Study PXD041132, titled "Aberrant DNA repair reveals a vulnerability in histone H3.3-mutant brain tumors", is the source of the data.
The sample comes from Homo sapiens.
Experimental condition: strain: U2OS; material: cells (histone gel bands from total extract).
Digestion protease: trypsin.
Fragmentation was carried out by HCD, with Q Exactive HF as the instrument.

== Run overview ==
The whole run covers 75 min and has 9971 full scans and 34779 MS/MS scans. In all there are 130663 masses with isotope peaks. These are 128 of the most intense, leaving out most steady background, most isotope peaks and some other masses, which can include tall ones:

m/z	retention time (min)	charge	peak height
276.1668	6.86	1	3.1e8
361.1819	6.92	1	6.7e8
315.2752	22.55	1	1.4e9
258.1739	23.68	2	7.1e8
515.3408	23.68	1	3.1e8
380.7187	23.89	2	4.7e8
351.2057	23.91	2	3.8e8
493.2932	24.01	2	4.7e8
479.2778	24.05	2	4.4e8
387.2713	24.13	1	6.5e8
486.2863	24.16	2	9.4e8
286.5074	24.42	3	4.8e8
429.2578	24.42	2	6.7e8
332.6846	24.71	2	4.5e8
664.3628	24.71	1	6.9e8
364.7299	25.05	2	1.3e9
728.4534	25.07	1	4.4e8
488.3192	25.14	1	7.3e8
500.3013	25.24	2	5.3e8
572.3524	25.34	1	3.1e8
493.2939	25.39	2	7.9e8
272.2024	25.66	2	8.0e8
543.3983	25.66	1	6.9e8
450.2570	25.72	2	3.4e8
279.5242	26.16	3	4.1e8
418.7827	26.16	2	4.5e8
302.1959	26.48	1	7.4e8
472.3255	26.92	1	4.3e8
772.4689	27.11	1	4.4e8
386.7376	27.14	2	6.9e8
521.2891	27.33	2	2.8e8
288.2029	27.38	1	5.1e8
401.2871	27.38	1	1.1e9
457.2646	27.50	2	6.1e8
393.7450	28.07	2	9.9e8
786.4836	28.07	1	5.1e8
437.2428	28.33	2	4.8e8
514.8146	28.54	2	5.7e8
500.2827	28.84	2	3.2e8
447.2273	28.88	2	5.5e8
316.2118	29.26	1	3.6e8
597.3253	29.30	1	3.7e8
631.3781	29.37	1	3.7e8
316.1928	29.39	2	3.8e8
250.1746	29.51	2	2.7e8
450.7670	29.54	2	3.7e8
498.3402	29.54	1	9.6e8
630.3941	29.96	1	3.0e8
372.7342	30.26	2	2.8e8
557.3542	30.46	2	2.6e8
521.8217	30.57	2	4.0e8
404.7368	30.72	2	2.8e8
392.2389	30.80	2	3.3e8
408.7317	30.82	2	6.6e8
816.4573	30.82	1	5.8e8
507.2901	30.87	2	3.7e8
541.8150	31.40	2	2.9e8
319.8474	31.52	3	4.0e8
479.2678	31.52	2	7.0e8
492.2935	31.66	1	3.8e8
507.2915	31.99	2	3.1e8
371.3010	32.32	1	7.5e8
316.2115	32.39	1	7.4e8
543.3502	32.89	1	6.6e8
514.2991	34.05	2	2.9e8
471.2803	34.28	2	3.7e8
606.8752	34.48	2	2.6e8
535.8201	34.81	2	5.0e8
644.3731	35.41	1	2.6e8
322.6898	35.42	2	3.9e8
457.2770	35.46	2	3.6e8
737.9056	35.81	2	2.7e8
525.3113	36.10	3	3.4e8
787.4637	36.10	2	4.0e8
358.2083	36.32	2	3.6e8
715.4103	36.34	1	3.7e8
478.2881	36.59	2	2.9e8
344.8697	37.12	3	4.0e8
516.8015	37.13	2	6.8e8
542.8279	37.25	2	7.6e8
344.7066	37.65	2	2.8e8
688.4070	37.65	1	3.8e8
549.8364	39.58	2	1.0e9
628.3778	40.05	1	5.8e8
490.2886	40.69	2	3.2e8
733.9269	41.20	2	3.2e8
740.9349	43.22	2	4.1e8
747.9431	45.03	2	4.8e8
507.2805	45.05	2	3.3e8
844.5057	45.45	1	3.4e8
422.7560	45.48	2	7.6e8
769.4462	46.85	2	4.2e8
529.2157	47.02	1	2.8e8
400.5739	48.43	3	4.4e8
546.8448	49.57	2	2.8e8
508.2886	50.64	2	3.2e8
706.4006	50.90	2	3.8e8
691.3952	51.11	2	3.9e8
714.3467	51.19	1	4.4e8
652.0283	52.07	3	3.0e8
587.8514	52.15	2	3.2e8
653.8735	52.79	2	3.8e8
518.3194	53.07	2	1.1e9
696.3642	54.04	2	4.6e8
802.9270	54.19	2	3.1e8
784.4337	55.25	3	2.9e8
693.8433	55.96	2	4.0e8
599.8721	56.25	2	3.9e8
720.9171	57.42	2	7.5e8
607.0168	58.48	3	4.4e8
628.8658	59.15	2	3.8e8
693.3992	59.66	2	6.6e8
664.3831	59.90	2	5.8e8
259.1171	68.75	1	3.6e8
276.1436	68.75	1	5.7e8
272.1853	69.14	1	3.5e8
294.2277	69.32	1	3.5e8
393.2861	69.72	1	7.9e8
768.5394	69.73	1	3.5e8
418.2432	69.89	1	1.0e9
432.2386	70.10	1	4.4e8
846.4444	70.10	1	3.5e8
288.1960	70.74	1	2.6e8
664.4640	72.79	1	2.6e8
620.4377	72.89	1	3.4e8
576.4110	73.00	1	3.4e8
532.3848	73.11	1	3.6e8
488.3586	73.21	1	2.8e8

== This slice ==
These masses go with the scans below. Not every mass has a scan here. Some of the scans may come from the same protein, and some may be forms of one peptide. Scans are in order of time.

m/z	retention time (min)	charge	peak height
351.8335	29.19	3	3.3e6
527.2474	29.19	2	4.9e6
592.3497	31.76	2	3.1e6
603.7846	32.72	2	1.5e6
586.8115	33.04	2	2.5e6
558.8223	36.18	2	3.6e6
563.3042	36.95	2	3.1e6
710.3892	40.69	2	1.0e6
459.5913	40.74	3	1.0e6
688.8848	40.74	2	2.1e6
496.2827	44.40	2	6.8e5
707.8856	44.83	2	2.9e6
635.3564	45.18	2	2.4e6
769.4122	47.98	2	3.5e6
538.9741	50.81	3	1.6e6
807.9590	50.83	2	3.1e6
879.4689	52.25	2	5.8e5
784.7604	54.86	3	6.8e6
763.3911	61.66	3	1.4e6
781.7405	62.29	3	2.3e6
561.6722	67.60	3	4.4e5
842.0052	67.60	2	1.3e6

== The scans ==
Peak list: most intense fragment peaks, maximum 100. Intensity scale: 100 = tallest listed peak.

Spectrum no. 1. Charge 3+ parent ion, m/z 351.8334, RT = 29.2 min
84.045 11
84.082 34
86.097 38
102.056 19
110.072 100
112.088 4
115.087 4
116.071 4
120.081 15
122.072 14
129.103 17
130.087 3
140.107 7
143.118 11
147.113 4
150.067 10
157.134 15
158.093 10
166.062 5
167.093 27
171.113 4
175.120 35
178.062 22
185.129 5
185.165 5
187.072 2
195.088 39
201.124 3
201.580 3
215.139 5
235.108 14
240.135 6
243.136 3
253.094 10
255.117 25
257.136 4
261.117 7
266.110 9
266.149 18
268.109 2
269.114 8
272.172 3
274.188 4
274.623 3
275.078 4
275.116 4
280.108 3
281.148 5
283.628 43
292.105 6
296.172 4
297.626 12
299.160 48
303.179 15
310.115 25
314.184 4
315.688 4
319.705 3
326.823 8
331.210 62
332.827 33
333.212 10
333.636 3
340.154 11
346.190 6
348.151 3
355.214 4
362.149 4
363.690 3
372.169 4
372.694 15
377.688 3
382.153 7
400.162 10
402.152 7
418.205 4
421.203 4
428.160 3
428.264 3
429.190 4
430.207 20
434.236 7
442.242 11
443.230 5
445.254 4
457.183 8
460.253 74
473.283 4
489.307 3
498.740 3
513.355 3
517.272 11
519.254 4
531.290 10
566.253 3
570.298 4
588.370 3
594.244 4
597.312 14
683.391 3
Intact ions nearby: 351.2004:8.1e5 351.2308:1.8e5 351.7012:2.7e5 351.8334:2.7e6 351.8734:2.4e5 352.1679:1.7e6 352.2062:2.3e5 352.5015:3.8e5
Sequences that fit:
- GHDFHEGVR [99%]
Interpreted peaks: 175.120 -> y1+, 274.188 -> y2+, 331.210 -> y3+, 460.253 -> y4+, 597.312 -> y5+, 299.160 -> y5++, 372.694 -> y6++, 430.207 -> y7++, 498.740 -> y8++, 332.827 -> y8+++, 195.088 -> b2+, 310.115 -> b3+, 457.183 -> b4+, 594.244 -> b5+, 297.626 -> b5++, 362.149 -> b6++, 158.093 -> y1-NH3+, 314.184 -> y3-NH3+, 442.242 -> y4-H2O+, 443.230 -> y4-NH3+, 363.690 -> y6-H2O++, 421.203 -> y7-H2O++, 292.105 -> b3-H2O+, 167.093 -> a2+, 429.190 -> a4+, 566.253 -> a5+, 187.072 -> int EG, 253.094 -> int HD, 400.162 -> int HDF, 84.045 -> Imm-E-H2O, 102.056 -> Imm-E, 110.072 -> Imm-H, 112.088 -> Imm-R-NH3, 120.081 -> Imm-F

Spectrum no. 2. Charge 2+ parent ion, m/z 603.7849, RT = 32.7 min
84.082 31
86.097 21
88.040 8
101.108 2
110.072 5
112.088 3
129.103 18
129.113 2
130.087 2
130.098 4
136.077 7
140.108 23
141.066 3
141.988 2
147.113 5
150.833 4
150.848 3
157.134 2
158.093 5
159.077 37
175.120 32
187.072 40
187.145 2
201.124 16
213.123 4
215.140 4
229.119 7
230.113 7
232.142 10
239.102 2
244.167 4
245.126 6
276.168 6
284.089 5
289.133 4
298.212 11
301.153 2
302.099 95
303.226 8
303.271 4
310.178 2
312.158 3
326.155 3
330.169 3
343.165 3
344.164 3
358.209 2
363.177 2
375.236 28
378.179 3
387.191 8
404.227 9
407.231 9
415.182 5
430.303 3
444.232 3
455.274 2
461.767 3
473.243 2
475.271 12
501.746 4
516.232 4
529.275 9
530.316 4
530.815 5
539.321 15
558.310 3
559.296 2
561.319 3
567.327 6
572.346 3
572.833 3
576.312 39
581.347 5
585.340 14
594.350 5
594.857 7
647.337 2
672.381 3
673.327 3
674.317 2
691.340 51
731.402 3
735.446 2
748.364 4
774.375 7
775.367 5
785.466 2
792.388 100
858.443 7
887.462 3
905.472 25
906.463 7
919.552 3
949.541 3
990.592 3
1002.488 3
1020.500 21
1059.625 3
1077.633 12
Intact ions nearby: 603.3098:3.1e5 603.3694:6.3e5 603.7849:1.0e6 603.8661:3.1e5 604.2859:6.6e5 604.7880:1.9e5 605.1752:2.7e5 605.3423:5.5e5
Sequences that fit:
- DADLTDTAQTR [99%]
Interpreted peaks: 175.120 -> y1+, 276.168 -> y2+, 404.227 -> y3+, 576.312 -> y5+, 691.340 -> y6+, 792.388 -> y7+, 905.472 -> y8+, 1020.500 -> y9+, 187.072 -> b2+, 302.099 -> b3+, 415.182 -> b4+, 516.232 -> b5+, 158.093 -> y1-NH3+, 673.327 -> y6-H2O+, 674.317 -> y6-NH3+, 774.375 -> y7-H2O+, 775.367 -> y7-NH3+, 887.462 -> y8-H2O+, 444.232 -> y8-H2O++, 1002.488 -> y9-H2O+, 501.746 -> y9-H2O++, 284.089 -> b3-H2O+, 88.040 -> a1+, 159.077 -> a2+, 387.191 -> a4+, 187.145 -> int LT-CO, 201.124 -> int DL-CO, 215.140 -> int LT, 229.119 -> int DL, 230.113 -> int QT, 301.153 -> int TAQ, 312.158 -> int DLT-H2O, 330.169 -> int DLT, 86.097 -> Imm-L/I, 112.088 -> Imm-R-NH3, 129.113 -> Imm-R

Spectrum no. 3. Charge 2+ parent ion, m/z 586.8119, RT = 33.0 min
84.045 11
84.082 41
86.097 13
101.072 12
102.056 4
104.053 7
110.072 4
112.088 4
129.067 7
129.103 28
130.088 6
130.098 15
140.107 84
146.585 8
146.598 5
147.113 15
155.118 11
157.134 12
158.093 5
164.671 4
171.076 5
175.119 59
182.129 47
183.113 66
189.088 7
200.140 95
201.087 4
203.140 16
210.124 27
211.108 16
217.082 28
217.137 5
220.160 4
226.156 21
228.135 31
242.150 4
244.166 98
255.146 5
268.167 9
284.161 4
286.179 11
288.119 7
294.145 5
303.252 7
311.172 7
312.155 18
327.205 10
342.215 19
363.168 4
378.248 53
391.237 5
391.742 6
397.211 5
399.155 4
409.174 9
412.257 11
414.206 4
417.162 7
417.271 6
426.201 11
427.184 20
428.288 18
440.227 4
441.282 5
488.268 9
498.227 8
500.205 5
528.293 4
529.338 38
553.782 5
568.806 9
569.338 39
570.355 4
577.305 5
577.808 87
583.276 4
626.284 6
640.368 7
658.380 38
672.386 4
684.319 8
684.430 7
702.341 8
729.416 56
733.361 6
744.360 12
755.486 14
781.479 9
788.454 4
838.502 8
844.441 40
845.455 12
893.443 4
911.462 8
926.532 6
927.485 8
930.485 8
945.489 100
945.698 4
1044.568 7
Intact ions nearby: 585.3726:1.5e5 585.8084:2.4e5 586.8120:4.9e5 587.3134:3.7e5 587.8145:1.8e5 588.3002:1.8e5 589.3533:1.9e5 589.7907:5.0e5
Sequences that fit:
- QVTDAETK[+56.0262]PK [90%]
Interpreted peaks: 147.113 -> y1+, 244.166 -> y2+, 428.288 -> y3+, 529.338 -> y4+, 658.380 -> y5+, 729.416 -> y6+, 844.441 -> y7+, 945.489 -> y8+, 1044.568 -> y9+, 228.135 -> b2+, 129.103 -> y1-H2O+, 130.088 -> y1-NH3+, 226.156 -> y2-H2O+, 640.368 -> y5-H2O+, 927.485 -> y8-H2O+, 210.124 -> b2-H2O+, 211.108 -> b2-NH3+, 311.172 -> b3-H2O+, 312.155 -> b3-NH3+, 426.201 -> b4-H2O+, 427.184 -> b4-NH3+, 626.284 -> b6-H2O+, 101.072 -> a1+, 200.140 -> a2+, 577.808 -> precursor-H2O++, 189.088 -> int TD-CO, 201.087 -> int AE, 217.082 -> int TD, 268.167 -> int TK[+56.0262]-H2O, 286.179 -> int TK[+56.0262], 288.119 -> int TDA, 417.162 -> int TDAE, 84.045 -> Imm-E-H2O, 84.082 -> Imm-K-NH3, 102.056 -> Imm-E

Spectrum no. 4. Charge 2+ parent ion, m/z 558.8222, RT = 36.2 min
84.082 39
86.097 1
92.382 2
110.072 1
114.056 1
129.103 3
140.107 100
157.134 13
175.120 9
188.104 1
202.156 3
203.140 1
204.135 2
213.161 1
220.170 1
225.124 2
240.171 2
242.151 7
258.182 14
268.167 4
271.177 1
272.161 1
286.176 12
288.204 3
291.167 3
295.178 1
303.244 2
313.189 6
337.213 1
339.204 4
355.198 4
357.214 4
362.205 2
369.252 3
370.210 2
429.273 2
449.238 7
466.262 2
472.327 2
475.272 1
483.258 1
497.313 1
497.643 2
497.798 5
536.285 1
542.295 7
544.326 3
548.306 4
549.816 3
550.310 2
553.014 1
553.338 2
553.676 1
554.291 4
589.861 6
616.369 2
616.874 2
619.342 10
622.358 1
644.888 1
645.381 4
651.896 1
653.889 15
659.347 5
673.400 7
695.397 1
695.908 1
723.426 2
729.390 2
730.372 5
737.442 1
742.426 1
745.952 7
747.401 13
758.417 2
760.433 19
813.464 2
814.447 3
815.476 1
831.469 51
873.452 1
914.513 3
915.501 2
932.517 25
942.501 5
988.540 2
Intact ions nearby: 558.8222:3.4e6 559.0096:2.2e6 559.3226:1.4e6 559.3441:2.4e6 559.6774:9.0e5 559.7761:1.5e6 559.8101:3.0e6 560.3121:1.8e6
Sequences that fit:
- K[+56.0262]TASNSK[+56.0262]LR [90%]
Interpreted peaks: 175.120 -> y1+, 288.204 -> y2+, 472.327 -> y3+, 673.400 -> y5+, 760.433 -> y6+, 831.469 -> y7+, 932.517 -> y8+, 286.176 -> b2+, 357.214 -> b3+, 271.177 -> y2-NH3+, 742.426 -> y6-H2O+, 813.464 -> y7-H2O+, 814.447 -> y7-NH3+, 914.513 -> y8-H2O+, 268.167 -> b2-H2O+, 339.204 -> b3-H2O+, 157.134 -> a1+, 258.182 -> a2+, 549.816 -> precursor-H2O++, 550.310 -> precursor-NH3++, 86.097 -> Imm-L/I

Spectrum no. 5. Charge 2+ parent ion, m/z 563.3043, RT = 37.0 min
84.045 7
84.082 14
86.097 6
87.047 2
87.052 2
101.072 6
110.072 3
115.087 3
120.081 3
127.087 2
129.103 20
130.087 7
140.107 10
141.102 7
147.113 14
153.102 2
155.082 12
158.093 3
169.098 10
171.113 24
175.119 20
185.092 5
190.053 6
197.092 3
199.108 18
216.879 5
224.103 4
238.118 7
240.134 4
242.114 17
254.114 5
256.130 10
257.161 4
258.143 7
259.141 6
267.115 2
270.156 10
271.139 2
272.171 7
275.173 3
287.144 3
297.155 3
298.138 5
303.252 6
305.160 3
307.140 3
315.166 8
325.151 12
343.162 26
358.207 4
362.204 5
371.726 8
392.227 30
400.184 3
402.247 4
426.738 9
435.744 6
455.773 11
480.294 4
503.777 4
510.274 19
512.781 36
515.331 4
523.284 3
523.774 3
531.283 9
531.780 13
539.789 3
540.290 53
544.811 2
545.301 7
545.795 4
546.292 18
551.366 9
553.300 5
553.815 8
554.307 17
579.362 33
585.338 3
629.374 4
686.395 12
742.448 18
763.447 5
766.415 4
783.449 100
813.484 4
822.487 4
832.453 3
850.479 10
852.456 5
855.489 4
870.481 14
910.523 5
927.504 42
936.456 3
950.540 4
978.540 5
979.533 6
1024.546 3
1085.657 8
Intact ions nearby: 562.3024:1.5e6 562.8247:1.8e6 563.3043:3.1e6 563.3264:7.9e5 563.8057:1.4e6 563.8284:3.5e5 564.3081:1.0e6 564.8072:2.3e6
Sequences that fit:
- TPGSPGNLQVR [99%]
Interpreted peaks: 175.119 -> y1+, 402.247 -> y3+, 515.331 -> y4+, 629.374 -> y5+, 686.395 -> y6+, 783.449 -> y7+, 392.227 -> y7++, 870.481 -> y8+, 435.744 -> y8++, 927.504 -> y9+, 1024.546 -> y10+, 512.781 -> y10++, 199.108 -> b2+, 256.130 -> b3+, 343.162 -> b4+, 158.093 -> y1-NH3+, 257.161 -> y2-NH3+, 426.738 -> y8-H2O++, 503.777 -> y10-H2O++, 238.118 -> b3-H2O+, 325.151 -> b4-H2O+, 171.113 -> a2+, 315.166 -> a4+, 127.087 -> int PG-CO, 155.082 -> int PG, 185.092 -> int SP, 224.103 -> int PGS-H2O, 242.114 -> int PGS, 84.045 -> Imm-Q-NH3, 86.097 -> Imm-L/I, 101.072 -> Imm-Q

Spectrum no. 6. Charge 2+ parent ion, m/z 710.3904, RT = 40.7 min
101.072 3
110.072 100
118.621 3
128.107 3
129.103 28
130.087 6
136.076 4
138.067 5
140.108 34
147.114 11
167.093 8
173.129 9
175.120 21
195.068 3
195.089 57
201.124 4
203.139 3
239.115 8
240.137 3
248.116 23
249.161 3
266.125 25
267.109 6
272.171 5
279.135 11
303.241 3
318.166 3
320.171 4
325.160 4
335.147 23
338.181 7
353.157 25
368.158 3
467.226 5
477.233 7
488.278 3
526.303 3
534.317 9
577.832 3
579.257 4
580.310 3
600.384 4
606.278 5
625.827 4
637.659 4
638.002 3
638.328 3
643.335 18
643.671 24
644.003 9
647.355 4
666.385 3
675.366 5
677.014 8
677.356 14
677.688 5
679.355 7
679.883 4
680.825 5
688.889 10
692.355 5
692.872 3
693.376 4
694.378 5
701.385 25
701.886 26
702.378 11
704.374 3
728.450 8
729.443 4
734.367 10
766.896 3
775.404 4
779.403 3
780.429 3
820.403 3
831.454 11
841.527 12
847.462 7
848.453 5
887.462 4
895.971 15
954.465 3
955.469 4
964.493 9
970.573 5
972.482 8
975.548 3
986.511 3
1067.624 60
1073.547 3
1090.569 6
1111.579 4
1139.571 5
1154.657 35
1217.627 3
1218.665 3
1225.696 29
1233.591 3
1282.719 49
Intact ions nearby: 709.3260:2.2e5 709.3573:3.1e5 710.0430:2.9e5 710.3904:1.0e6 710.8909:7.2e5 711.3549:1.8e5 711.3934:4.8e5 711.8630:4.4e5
Sequences that fit:
- HGASPELQK[+56.0262]QIR [90%]
Interpreted peaks: 175.120 -> y1+, 600.384 -> y4+, 728.450 -> y5+, 841.527 -> y6+, 970.573 -> y7+, 1067.624 -> y8+, 534.317 -> y8++, 1154.657 -> y9+, 577.832 -> y9++, 1225.696 -> y10+, 1282.719 -> y11+, 195.089 -> b2+, 266.125 -> b3+, 353.157 -> b4+, 579.257 -> b6+, 820.403 -> b8+, 248.116 -> b3-H2O+, 335.147 -> b4-H2O+, 986.511 -> b9-H2O+, 167.093 -> a2+, 701.385 -> precursor-H2O++, 701.886 -> precursor-NH3++, 780.429 -> int PELQK[+56.0262]Q, 101.072 -> Imm-Q, 110.072 -> Imm-H

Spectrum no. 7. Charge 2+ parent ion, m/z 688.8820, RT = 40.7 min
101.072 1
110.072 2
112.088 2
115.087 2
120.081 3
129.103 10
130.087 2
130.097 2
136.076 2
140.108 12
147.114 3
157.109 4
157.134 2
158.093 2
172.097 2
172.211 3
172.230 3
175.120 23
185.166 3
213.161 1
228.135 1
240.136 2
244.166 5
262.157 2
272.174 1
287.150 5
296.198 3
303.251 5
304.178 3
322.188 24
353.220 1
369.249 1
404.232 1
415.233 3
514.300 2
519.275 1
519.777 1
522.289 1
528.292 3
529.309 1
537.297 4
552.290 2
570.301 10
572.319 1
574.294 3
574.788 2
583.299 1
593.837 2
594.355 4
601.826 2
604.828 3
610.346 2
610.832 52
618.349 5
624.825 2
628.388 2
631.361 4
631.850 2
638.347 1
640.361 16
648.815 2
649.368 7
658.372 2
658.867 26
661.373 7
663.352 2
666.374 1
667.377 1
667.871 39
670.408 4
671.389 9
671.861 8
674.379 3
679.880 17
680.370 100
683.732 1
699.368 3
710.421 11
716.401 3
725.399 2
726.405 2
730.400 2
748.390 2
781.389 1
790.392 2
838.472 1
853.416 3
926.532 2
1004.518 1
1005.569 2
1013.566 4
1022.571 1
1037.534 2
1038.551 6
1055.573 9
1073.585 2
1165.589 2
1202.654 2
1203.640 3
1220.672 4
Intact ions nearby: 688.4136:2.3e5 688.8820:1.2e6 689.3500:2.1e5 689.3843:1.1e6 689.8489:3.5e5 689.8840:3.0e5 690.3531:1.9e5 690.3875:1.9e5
Sequences that fit:
- FRQQRPLEFR [95%]
Interpreted peaks: 175.120 -> y1+, 322.188 -> y2+, 661.373 -> y5+, 1073.585 -> y8+, 537.297 -> y8++, 304.178 -> b2+, 716.401 -> b5+, 926.532 -> b7+, 1055.573 -> b8+, 528.292 -> b8++, 1202.654 -> b9+, 601.826 -> b9++, 157.109 -> y1-H2O+, 158.093 -> y1-NH3+, 287.150 -> b2-NH3+, 699.368 -> b5-NH3+, 1038.551 -> b8-NH3+, 519.777 -> b8-NH3++, 679.880 -> precursor-H2O++, 680.370 -> precursor-NH3++, 101.072 -> Imm-Q, 112.088 -> Imm-R-NH3, 120.081 -> Imm-F

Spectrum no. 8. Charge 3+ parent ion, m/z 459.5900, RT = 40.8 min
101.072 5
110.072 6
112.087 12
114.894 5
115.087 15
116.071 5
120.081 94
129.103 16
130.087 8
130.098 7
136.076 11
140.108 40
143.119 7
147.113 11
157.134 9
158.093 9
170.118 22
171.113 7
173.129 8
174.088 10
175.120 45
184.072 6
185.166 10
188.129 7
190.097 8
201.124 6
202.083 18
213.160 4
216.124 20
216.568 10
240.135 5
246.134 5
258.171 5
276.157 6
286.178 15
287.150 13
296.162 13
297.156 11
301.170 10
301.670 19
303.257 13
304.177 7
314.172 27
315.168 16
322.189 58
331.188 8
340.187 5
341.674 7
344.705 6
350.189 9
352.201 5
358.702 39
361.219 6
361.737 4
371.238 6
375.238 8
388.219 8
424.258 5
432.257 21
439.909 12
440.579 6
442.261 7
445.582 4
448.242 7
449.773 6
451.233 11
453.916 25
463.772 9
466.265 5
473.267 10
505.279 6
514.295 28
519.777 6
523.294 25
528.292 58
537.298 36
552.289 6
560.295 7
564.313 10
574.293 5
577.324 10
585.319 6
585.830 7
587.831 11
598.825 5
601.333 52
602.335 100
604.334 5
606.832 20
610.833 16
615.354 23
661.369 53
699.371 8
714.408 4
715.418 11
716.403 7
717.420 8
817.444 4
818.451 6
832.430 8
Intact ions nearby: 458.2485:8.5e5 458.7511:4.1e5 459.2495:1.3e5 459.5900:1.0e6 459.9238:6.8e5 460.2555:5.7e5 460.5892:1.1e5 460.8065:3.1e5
The same neutral mass as scan 7, in a different charge state and at about the same time. The peaks in common include scan 7's b2+, b5+, b8++, y1+, y2+, y5+ and y8++.
Sequences that fit:
- FRQQRPLEFR [99%]
Interpreted peaks: 175.120 -> y1+, 322.189 -> y2+, 451.233 -> y3+, 564.313 -> y4+, 661.369 -> y5+, 331.188 -> y5++, 473.267 -> y7++, 537.298 -> y8++, 615.354 -> y9++, 304.177 -> b2+, 560.295 -> b4+, 716.403 -> b5+, 358.702 -> b5++, 463.772 -> b7++, 528.292 -> b8++, 158.093 -> y1-NH3+, 606.832 -> y9-NH3++, 287.150 -> b2-NH3+, 699.371 -> b5-NH3+, 350.189 -> b5-NH3++, 519.777 -> b8-NH3++, 453.916 -> precursor-NH3+++, 340.187 -> int PLE, 101.072 -> Imm-Q, 112.087 -> Imm-R-NH3, 120.081 -> Imm-F

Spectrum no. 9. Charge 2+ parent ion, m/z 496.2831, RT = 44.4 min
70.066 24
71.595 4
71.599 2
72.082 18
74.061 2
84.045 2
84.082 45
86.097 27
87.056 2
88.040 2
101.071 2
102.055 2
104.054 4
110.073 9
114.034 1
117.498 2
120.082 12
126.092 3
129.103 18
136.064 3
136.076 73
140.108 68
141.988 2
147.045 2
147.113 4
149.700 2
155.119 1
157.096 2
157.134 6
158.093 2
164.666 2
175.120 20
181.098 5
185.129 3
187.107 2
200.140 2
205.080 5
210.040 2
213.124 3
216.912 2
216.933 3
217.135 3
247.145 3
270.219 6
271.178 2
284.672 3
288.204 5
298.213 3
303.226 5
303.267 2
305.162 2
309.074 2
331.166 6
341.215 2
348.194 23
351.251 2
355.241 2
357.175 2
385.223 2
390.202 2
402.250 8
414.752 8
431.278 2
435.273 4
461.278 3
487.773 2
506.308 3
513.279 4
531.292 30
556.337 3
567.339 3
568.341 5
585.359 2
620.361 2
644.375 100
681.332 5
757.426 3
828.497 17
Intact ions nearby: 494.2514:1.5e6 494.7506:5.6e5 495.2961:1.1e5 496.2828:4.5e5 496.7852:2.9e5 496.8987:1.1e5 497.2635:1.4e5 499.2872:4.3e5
Sequences that fit:
- YK[+56.0262]IENIR [90%]
Interpreted peaks: 175.120 -> y1+, 288.204 -> y2+, 402.250 -> y3+, 531.292 -> y4+, 644.375 -> y5+, 828.497 -> y6+, 414.752 -> y6++, 348.194 -> b2+, 461.278 -> b3+, 158.093 -> y1-NH3+, 271.178 -> y2-NH3+, 385.223 -> y3-NH3+, 513.279 -> y4-H2O+, 331.166 -> b2-NH3+, 487.773 -> precursor-NH3++, 270.219 -> int K[+56.0262]I-CO, 298.213 -> int K[+56.0262]I, 357.175 -> int IEN, 84.045 -> Imm-E-H2O, 86.097 -> Imm-L/I, 87.056 -> Imm-N, 102.055 -> Imm-E, 136.076 -> Imm-Y

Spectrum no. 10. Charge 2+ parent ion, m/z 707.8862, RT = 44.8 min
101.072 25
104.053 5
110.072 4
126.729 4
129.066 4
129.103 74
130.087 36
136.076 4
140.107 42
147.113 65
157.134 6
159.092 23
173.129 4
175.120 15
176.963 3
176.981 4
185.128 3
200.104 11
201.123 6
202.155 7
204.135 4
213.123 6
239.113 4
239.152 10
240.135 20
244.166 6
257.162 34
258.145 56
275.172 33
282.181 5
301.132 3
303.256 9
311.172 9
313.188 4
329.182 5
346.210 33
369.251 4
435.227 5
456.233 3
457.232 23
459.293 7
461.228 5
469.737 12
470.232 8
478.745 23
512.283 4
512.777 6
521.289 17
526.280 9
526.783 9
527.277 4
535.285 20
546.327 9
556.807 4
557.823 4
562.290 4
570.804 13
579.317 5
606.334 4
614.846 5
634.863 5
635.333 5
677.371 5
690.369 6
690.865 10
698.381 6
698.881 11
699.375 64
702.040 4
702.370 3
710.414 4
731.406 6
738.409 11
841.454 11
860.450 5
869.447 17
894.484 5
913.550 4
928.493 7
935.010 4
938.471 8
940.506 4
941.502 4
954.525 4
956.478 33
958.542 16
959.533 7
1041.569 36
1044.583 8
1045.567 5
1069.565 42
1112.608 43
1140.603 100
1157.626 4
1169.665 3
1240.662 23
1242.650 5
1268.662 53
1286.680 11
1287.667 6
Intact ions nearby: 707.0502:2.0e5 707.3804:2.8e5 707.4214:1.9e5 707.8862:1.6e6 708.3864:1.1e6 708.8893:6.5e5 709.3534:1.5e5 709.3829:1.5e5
Sequences that fit: no confident match

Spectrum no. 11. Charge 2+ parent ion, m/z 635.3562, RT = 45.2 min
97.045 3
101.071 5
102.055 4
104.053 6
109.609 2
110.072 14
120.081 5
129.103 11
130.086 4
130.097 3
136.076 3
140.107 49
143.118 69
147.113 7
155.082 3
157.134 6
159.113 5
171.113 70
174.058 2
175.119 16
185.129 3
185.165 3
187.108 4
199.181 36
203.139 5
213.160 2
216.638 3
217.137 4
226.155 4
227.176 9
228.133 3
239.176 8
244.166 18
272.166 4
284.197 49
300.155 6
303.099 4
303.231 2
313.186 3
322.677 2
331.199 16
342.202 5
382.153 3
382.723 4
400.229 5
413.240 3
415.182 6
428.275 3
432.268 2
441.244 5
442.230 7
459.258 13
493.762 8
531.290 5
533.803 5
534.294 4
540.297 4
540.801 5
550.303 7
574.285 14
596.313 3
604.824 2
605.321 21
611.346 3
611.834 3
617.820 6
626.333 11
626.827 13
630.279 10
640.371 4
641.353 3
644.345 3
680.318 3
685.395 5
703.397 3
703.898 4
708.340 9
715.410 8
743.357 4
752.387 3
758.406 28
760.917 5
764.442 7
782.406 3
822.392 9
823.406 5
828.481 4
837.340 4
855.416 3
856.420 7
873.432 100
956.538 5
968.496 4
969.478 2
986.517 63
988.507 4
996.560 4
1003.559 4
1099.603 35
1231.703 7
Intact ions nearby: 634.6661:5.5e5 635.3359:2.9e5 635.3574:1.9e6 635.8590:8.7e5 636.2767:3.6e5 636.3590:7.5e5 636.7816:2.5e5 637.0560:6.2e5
Sequences that fit:
- AVLIDK[+56.0262]DQSPK [90%]
Interpreted peaks: 147.113 -> y1+, 244.166 -> y2+, 331.199 -> y3+, 459.258 -> y4+, 574.285 -> y5+, 758.406 -> y6+, 873.432 -> y7+, 986.517 -> y8+, 493.762 -> y8++, 1099.603 -> y9+, 550.303 -> y9++, 171.113 -> b2+, 284.197 -> b3+, 129.103 -> y1-H2O+, 130.086 -> y1-NH3+, 226.155 -> y2-H2O+, 313.186 -> y3-H2O+, 441.244 -> y4-H2O+, 442.230 -> y4-NH3+, 855.416 -> y7-H2O+, 143.118 -> a2+, 185.165 -> int VL-CO, 199.181 -> int LI-CO, 213.160 -> int VL, 227.176 -> int LI, 300.155 -> int DK[+56.0262], 342.202 -> int LID, 413.240 -> int IDK[+56.0262], 415.182 -> int DK[+56.0262]D, 101.071 -> Imm-Q

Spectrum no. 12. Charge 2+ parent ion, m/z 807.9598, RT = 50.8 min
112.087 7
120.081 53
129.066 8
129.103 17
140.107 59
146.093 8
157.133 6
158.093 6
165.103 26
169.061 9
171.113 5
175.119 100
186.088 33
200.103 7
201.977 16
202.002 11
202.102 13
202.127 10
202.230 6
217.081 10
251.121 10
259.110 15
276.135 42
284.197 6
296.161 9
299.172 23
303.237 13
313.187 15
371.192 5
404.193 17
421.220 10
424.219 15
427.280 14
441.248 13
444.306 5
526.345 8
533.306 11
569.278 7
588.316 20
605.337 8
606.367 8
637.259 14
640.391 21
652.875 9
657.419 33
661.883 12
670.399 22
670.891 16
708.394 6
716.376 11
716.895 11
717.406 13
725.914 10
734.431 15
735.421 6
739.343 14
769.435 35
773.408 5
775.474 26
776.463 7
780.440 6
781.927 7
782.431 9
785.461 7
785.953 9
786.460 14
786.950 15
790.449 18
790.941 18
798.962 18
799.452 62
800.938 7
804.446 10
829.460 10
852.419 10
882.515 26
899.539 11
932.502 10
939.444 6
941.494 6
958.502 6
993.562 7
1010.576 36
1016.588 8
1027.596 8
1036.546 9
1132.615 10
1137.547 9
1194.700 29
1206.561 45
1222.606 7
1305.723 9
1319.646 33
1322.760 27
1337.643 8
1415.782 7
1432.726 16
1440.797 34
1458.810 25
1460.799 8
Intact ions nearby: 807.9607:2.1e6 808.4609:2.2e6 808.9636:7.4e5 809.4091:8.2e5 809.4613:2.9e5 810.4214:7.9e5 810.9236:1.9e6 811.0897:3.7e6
Sequences that fit:
- FQQK[+56.0262]QIENVLRR [90%]
Interpreted peaks: 175.119 -> y1+, 444.306 -> y3+, 657.419 -> y5+, 786.460 -> y6+, 899.539 -> y7+, 1027.596 -> y8+, 606.367 -> y9++, 670.399 -> y10++, 734.431 -> y11++, 276.135 -> b2+, 404.193 -> b3+, 588.316 -> b4+, 716.376 -> b5+, 829.460 -> b6+, 958.502 -> b7+, 1440.797 -> b11+, 158.093 -> y1-NH3+, 427.280 -> y3-NH3+, 526.345 -> y4-NH3+, 640.391 -> y5-NH3+, 769.435 -> y6-NH3+, 882.515 -> y7-NH3+, 1010.576 -> y8-NH3+, 1194.700 -> y9-NH3+, 1322.760 -> y10-NH3+, 661.883 -> y10-NH3++, 725.914 -> y11-NH3++, 259.110 -> b2-NH3+, 798.962 -> precursor-H2O++, 799.452 -> precursor-NH3++, 313.187 -> int QK[+56.0262], 371.192 -> int QIE, 441.248 -> int QQK[+56.0262], 112.087 -> Imm-R-NH3, 120.081 -> Imm-F

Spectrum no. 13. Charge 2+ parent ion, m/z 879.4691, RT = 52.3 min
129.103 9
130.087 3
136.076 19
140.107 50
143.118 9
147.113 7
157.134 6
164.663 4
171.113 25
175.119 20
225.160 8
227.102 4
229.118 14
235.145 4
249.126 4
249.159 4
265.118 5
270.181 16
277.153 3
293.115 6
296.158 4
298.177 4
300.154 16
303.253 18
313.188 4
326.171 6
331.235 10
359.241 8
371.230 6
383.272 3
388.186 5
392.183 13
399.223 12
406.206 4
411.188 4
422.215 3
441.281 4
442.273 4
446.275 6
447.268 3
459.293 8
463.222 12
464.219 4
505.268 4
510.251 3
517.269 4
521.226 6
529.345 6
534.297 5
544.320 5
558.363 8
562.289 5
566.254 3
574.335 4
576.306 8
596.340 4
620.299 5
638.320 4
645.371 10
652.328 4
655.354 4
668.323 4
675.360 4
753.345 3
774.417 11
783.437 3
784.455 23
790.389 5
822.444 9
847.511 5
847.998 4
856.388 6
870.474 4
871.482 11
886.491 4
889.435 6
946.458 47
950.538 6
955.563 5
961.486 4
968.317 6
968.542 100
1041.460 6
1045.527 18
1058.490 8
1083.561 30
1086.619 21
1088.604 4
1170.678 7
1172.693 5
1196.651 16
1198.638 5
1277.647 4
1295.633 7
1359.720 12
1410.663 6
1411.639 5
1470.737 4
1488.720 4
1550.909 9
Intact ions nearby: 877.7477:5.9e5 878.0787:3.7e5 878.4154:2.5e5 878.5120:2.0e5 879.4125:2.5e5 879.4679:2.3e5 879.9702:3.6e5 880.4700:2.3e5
Sequences that fit:
- VAVEYLDPSPEVQK[+56.0262]K [90%]
Interpreted peaks: 147.113 -> y1+, 331.235 -> y2+, 459.293 -> y3+, 558.363 -> y4+, 784.455 -> y6+, 871.482 -> y7+, 968.542 -> y8+, 1083.561 -> y9+, 1196.651 -> y10+, 1359.720 -> y11+, 171.113 -> b2+, 270.181 -> b3+, 399.223 -> b4+, 562.289 -> b5+, 790.389 -> b7+, 129.103 -> y1-H2O+, 130.087 -> y1-NH3+, 441.281 -> y3-H2O+, 442.273 -> y3-NH3+, 950.538 -> y8-H2O+, 1470.737 -> y12-H2O+, 1410.663 -> b13-NH3+, 143.118 -> a2+, 371.230 -> a4+, 870.474 -> precursor-H2O++, 300.154 -> int AVE, 326.171 -> int LDP, 392.183 -> int VEY, 411.188 -> int PSPE, 463.222 -> int AVEY, 505.268 -> int VEYL, 521.226 -> int EYLD, 638.320 -> int PSPEVQ, 136.076 -> Imm-Y

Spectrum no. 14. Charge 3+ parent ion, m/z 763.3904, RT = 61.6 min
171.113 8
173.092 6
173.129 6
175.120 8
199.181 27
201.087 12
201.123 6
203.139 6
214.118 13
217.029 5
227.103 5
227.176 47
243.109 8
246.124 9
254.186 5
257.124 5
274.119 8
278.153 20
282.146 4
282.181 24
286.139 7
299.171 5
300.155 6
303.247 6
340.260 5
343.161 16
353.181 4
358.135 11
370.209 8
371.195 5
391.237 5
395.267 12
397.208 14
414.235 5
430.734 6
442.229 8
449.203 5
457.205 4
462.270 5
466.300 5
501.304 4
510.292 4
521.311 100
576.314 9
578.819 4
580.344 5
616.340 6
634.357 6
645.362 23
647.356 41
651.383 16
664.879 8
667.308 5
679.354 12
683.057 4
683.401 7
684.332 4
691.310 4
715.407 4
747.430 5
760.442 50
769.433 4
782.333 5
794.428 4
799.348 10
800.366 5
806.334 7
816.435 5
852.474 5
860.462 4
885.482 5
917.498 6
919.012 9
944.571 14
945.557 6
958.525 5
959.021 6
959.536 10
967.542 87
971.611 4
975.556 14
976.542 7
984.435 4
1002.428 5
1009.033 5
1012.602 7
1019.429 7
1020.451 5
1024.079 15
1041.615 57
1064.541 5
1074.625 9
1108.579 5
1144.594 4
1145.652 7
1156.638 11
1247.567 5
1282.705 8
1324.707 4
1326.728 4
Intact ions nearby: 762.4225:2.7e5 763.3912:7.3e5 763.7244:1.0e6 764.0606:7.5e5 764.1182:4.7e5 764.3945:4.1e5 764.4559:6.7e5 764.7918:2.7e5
Sequences that fit:
- AAAEVNQDYGLDPK[+56.0262]IANAIMK [90%]
Interpreted peaks: 278.153 -> y2+, 391.237 -> y3+, 462.270 -> y4+, 576.314 -> y5+, 647.356 -> y6+, 760.442 -> y7+, 944.571 -> y8+, 1041.615 -> y9+, 521.311 -> y9++, 1156.638 -> y10+, 578.819 -> y10++, 1326.728 -> y12+, 214.118 -> b3+, 343.161 -> b4+, 442.229 -> b5+, 684.332 -> b7+, 799.348 -> b8+, 1019.429 -> b10+, 1247.567 -> b12+, 1064.541 -> y19-H2O++, 667.308 -> b7-NH3+, 782.333 -> b8-NH3+, 1002.428 -> b10-NH3+, 414.235 -> a5+, 257.124 -> int ANA, 282.146 -> int AEV-H2O, 286.139 -> int GLD, 299.171 -> int IAN, 300.155 -> int AEV, 358.135 -> int NQD, 370.209 -> int IANA, 395.267 -> int PK[+56.0262]I, 397.208 -> int DPK[+56.0262], 449.203 -> int DYGL, 457.205 -> int VNQD, 466.300 -> int PK[+56.0262]IA, 510.292 -> int LDPK[+56.0262], 580.344 -> int PK[+56.0262]IAN, 651.383 -> int PK[+56.0262]IANA

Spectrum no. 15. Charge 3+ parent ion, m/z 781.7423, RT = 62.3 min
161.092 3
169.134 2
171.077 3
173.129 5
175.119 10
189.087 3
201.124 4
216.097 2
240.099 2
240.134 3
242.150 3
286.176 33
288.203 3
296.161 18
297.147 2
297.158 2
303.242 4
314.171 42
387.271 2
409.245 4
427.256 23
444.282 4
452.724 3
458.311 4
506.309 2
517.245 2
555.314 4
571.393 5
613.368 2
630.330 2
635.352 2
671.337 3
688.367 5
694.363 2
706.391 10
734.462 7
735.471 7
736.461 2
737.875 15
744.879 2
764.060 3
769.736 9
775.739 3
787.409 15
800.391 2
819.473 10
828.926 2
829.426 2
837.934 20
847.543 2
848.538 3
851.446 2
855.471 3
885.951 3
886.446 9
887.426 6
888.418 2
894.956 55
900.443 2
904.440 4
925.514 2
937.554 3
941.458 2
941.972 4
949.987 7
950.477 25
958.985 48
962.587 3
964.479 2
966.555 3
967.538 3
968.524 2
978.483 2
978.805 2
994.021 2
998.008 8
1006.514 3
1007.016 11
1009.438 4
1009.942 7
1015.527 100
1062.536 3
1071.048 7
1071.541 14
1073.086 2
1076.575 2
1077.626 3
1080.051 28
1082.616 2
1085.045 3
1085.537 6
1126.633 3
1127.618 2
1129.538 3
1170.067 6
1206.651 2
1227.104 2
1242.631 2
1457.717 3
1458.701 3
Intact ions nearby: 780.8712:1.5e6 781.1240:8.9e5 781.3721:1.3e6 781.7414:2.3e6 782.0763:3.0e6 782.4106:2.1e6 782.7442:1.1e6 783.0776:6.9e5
Sequences that fit:
- K[+56.0262]ELQNTVSQLLESEGWNRR [90%]
Interpreted peaks: 175.119 -> y1+, 688.367 -> y5+, 904.440 -> y7+, 452.724 -> y7++, 517.245 -> y8++, 630.330 -> y10++, 694.363 -> y11++, 737.875 -> y12++, 787.409 -> y13++, 837.934 -> y14++, 894.956 -> y15++, 958.985 -> y16++, 1015.527 -> y17++, 1080.051 -> y18++, 314.171 -> b2+, 427.256 -> b3+, 555.314 -> b4+, 949.987 -> b16++, 1085.045 -> b18++, 671.337 -> y5-NH3+, 1129.538 -> y9-NH3+, 1242.631 -> y10-NH3+, 1457.717 -> y12-NH3+, 828.926 -> y14-H2O++, 829.426 -> y14-NH3++, 885.951 -> y15-H2O++, 886.446 -> y15-NH3++, 950.477 -> y16-NH3++, 1006.514 -> y17-H2O++, 1071.048 -> y18-H2O++, 1071.541 -> y18-NH3++, 296.161 -> b2-H2O+, 297.147 -> b2-NH3+, 409.245 -> b3-H2O+, 286.176 -> a2+, 775.739 -> precursor-H2O+++, 173.129 -> int TV-CO, 201.124 -> int TV, 216.097 -> int NT, 242.150 -> int LQ, 1085.537 -> b18++ isotope

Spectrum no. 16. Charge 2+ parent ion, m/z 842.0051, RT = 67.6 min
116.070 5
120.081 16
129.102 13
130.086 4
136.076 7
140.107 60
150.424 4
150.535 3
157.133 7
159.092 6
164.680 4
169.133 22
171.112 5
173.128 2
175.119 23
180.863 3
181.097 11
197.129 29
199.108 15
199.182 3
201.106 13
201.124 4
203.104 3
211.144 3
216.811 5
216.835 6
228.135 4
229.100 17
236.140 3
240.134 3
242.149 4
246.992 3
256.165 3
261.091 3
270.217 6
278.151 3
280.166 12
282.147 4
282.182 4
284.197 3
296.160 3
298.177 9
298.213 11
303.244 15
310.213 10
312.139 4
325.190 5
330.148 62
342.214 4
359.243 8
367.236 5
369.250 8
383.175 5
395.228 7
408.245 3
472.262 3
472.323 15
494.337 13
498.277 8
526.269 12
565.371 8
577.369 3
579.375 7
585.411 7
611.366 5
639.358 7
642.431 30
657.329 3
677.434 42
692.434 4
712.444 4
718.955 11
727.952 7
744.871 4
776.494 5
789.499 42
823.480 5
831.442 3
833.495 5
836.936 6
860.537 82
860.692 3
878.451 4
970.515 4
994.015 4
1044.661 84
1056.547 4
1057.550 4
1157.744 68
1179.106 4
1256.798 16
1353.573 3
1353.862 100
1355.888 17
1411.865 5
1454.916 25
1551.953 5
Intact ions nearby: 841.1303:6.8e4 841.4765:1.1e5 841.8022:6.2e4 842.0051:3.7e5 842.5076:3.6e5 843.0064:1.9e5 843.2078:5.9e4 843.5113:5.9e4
Sequences that fit:
- MPTPVIK[+56.0262]AFGILK[+56.0262]R [90%]
Interpreted peaks: 175.119 -> y1+, 359.243 -> y2+, 472.323 -> y3+, 585.411 -> y4+, 642.431 -> y5+, 789.499 -> y6+, 860.537 -> y7+, 1044.661 -> y8+, 1157.744 -> y9+, 579.375 -> y9++, 1256.798 -> y10+, 1353.862 -> y11+, 677.434 -> y11++, 1454.916 -> y12+, 727.952 -> y12++, 1551.953 -> y13+, 776.494 -> y13++, 229.100 -> b2+, 330.148 -> b3+, 526.269 -> b5+, 639.358 -> b6+, 823.480 -> b7+, 342.214 -> y2-NH3+, 718.955 -> y12-H2O++, 312.139 -> b3-H2O+, 201.106 -> a2+, 498.277 -> a5+, 833.495 -> precursor-NH3++, 169.133 -> int PV-CO, 171.112 -> int GI, 181.097 -> int PT-H2O, 197.129 -> int PV, 199.108 -> int PT, 256.165 -> int K[+56.0262]A, 270.217 -> int IK[+56.0262]-CO, 278.151 -> int PTP-H2O, 280.166 -> int TPV-H2O, 284.197 -> int GIL, 296.160 -> int PTP, 298.177 -> int TPV, 298.213 -> int IK[+56.0262], 310.213 -> int PVI, 369.250 -> int IK[+56.0262]A, 395.228 -> int PTPV, 494.337 -> int PVIK[+56.0262], 565.371 -> int PVIK[+56.0262]A, 692.434 -> int PTPVIK[+56.0262], 712.444 -> int PVIK[+56.0262]AF, 120.081 -> Imm-F

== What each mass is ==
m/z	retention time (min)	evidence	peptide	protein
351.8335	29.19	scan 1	GHDFHEGVR	HIBCH
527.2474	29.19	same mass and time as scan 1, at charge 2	GHDFHEGVR	HIBCH
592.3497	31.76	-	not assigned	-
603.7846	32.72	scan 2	DADLTDTAQTR	GFUS
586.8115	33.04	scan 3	QVTDAETK[+56.0262]PK	BUB3
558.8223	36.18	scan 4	K[+56.0262]TASNSK[+56.0262]LR	GFUS
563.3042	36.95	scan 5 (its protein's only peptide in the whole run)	TPGSPGNLQVR	QPCTL (rests on one peptide)
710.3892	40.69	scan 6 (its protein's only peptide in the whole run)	HGASPELQK[+56.0262]QIR	PEX11B (rests on one peptide)
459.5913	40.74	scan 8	FRQQRPLEFR	MLF2
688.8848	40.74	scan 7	FRQQRPLEFR	MLF2
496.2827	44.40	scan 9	YK[+56.0262]IENIR	UCHL5
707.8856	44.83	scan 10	not assigned	-
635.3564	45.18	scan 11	AVLIDK[+56.0262]DQSPK	HIBCH
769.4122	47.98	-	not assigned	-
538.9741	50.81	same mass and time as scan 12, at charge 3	FQQK[+56.0262]QIENVLRR	EIF2S2
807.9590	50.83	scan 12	FQQK[+56.0262]QIENVLRR	EIF2S2
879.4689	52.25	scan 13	VAVEYLDPSPEVQK[+56.0262]K	BUB3
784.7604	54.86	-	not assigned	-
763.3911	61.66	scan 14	AAAEVNQDYGLDPK[+56.0262]IANAIMK	FH
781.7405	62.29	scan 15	K[+56.0262]ELQNTVSQLLESEGWNRR	TRMT10C
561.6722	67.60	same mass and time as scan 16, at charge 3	MPTPVIK[+56.0262]AFGILK[+56.0262]R	FH
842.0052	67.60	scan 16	MPTPVIK[+56.0262]AFGILK[+56.0262]R	FH

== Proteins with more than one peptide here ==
- Scans 1 and 11: 2 peptides of 3-hydroxyisobutyryl-CoA hydrolase, mitochondrial (HIBCH, Q6NVY1). These scans cover residues 339-358 of its 386 residues.
- Scans 2 and 4: 2 peptides of GDP-L-fucose synthase (GFUS, Q13630). These scans cover residues 45-55 and 282-290 of its 321 residues.
- Scans 3 and 13: 2 peptides of Mitotic checkpoint protein BUB3 (BUB3, O43684). These scans cover residues 203-217 and 315-324 of its 328 residues.
- Scans 14 and 16: 2 peptides of Fumarate hydratase, mitochondrial (FH, P07954). These scans cover residues 88-122 of its 510 residues.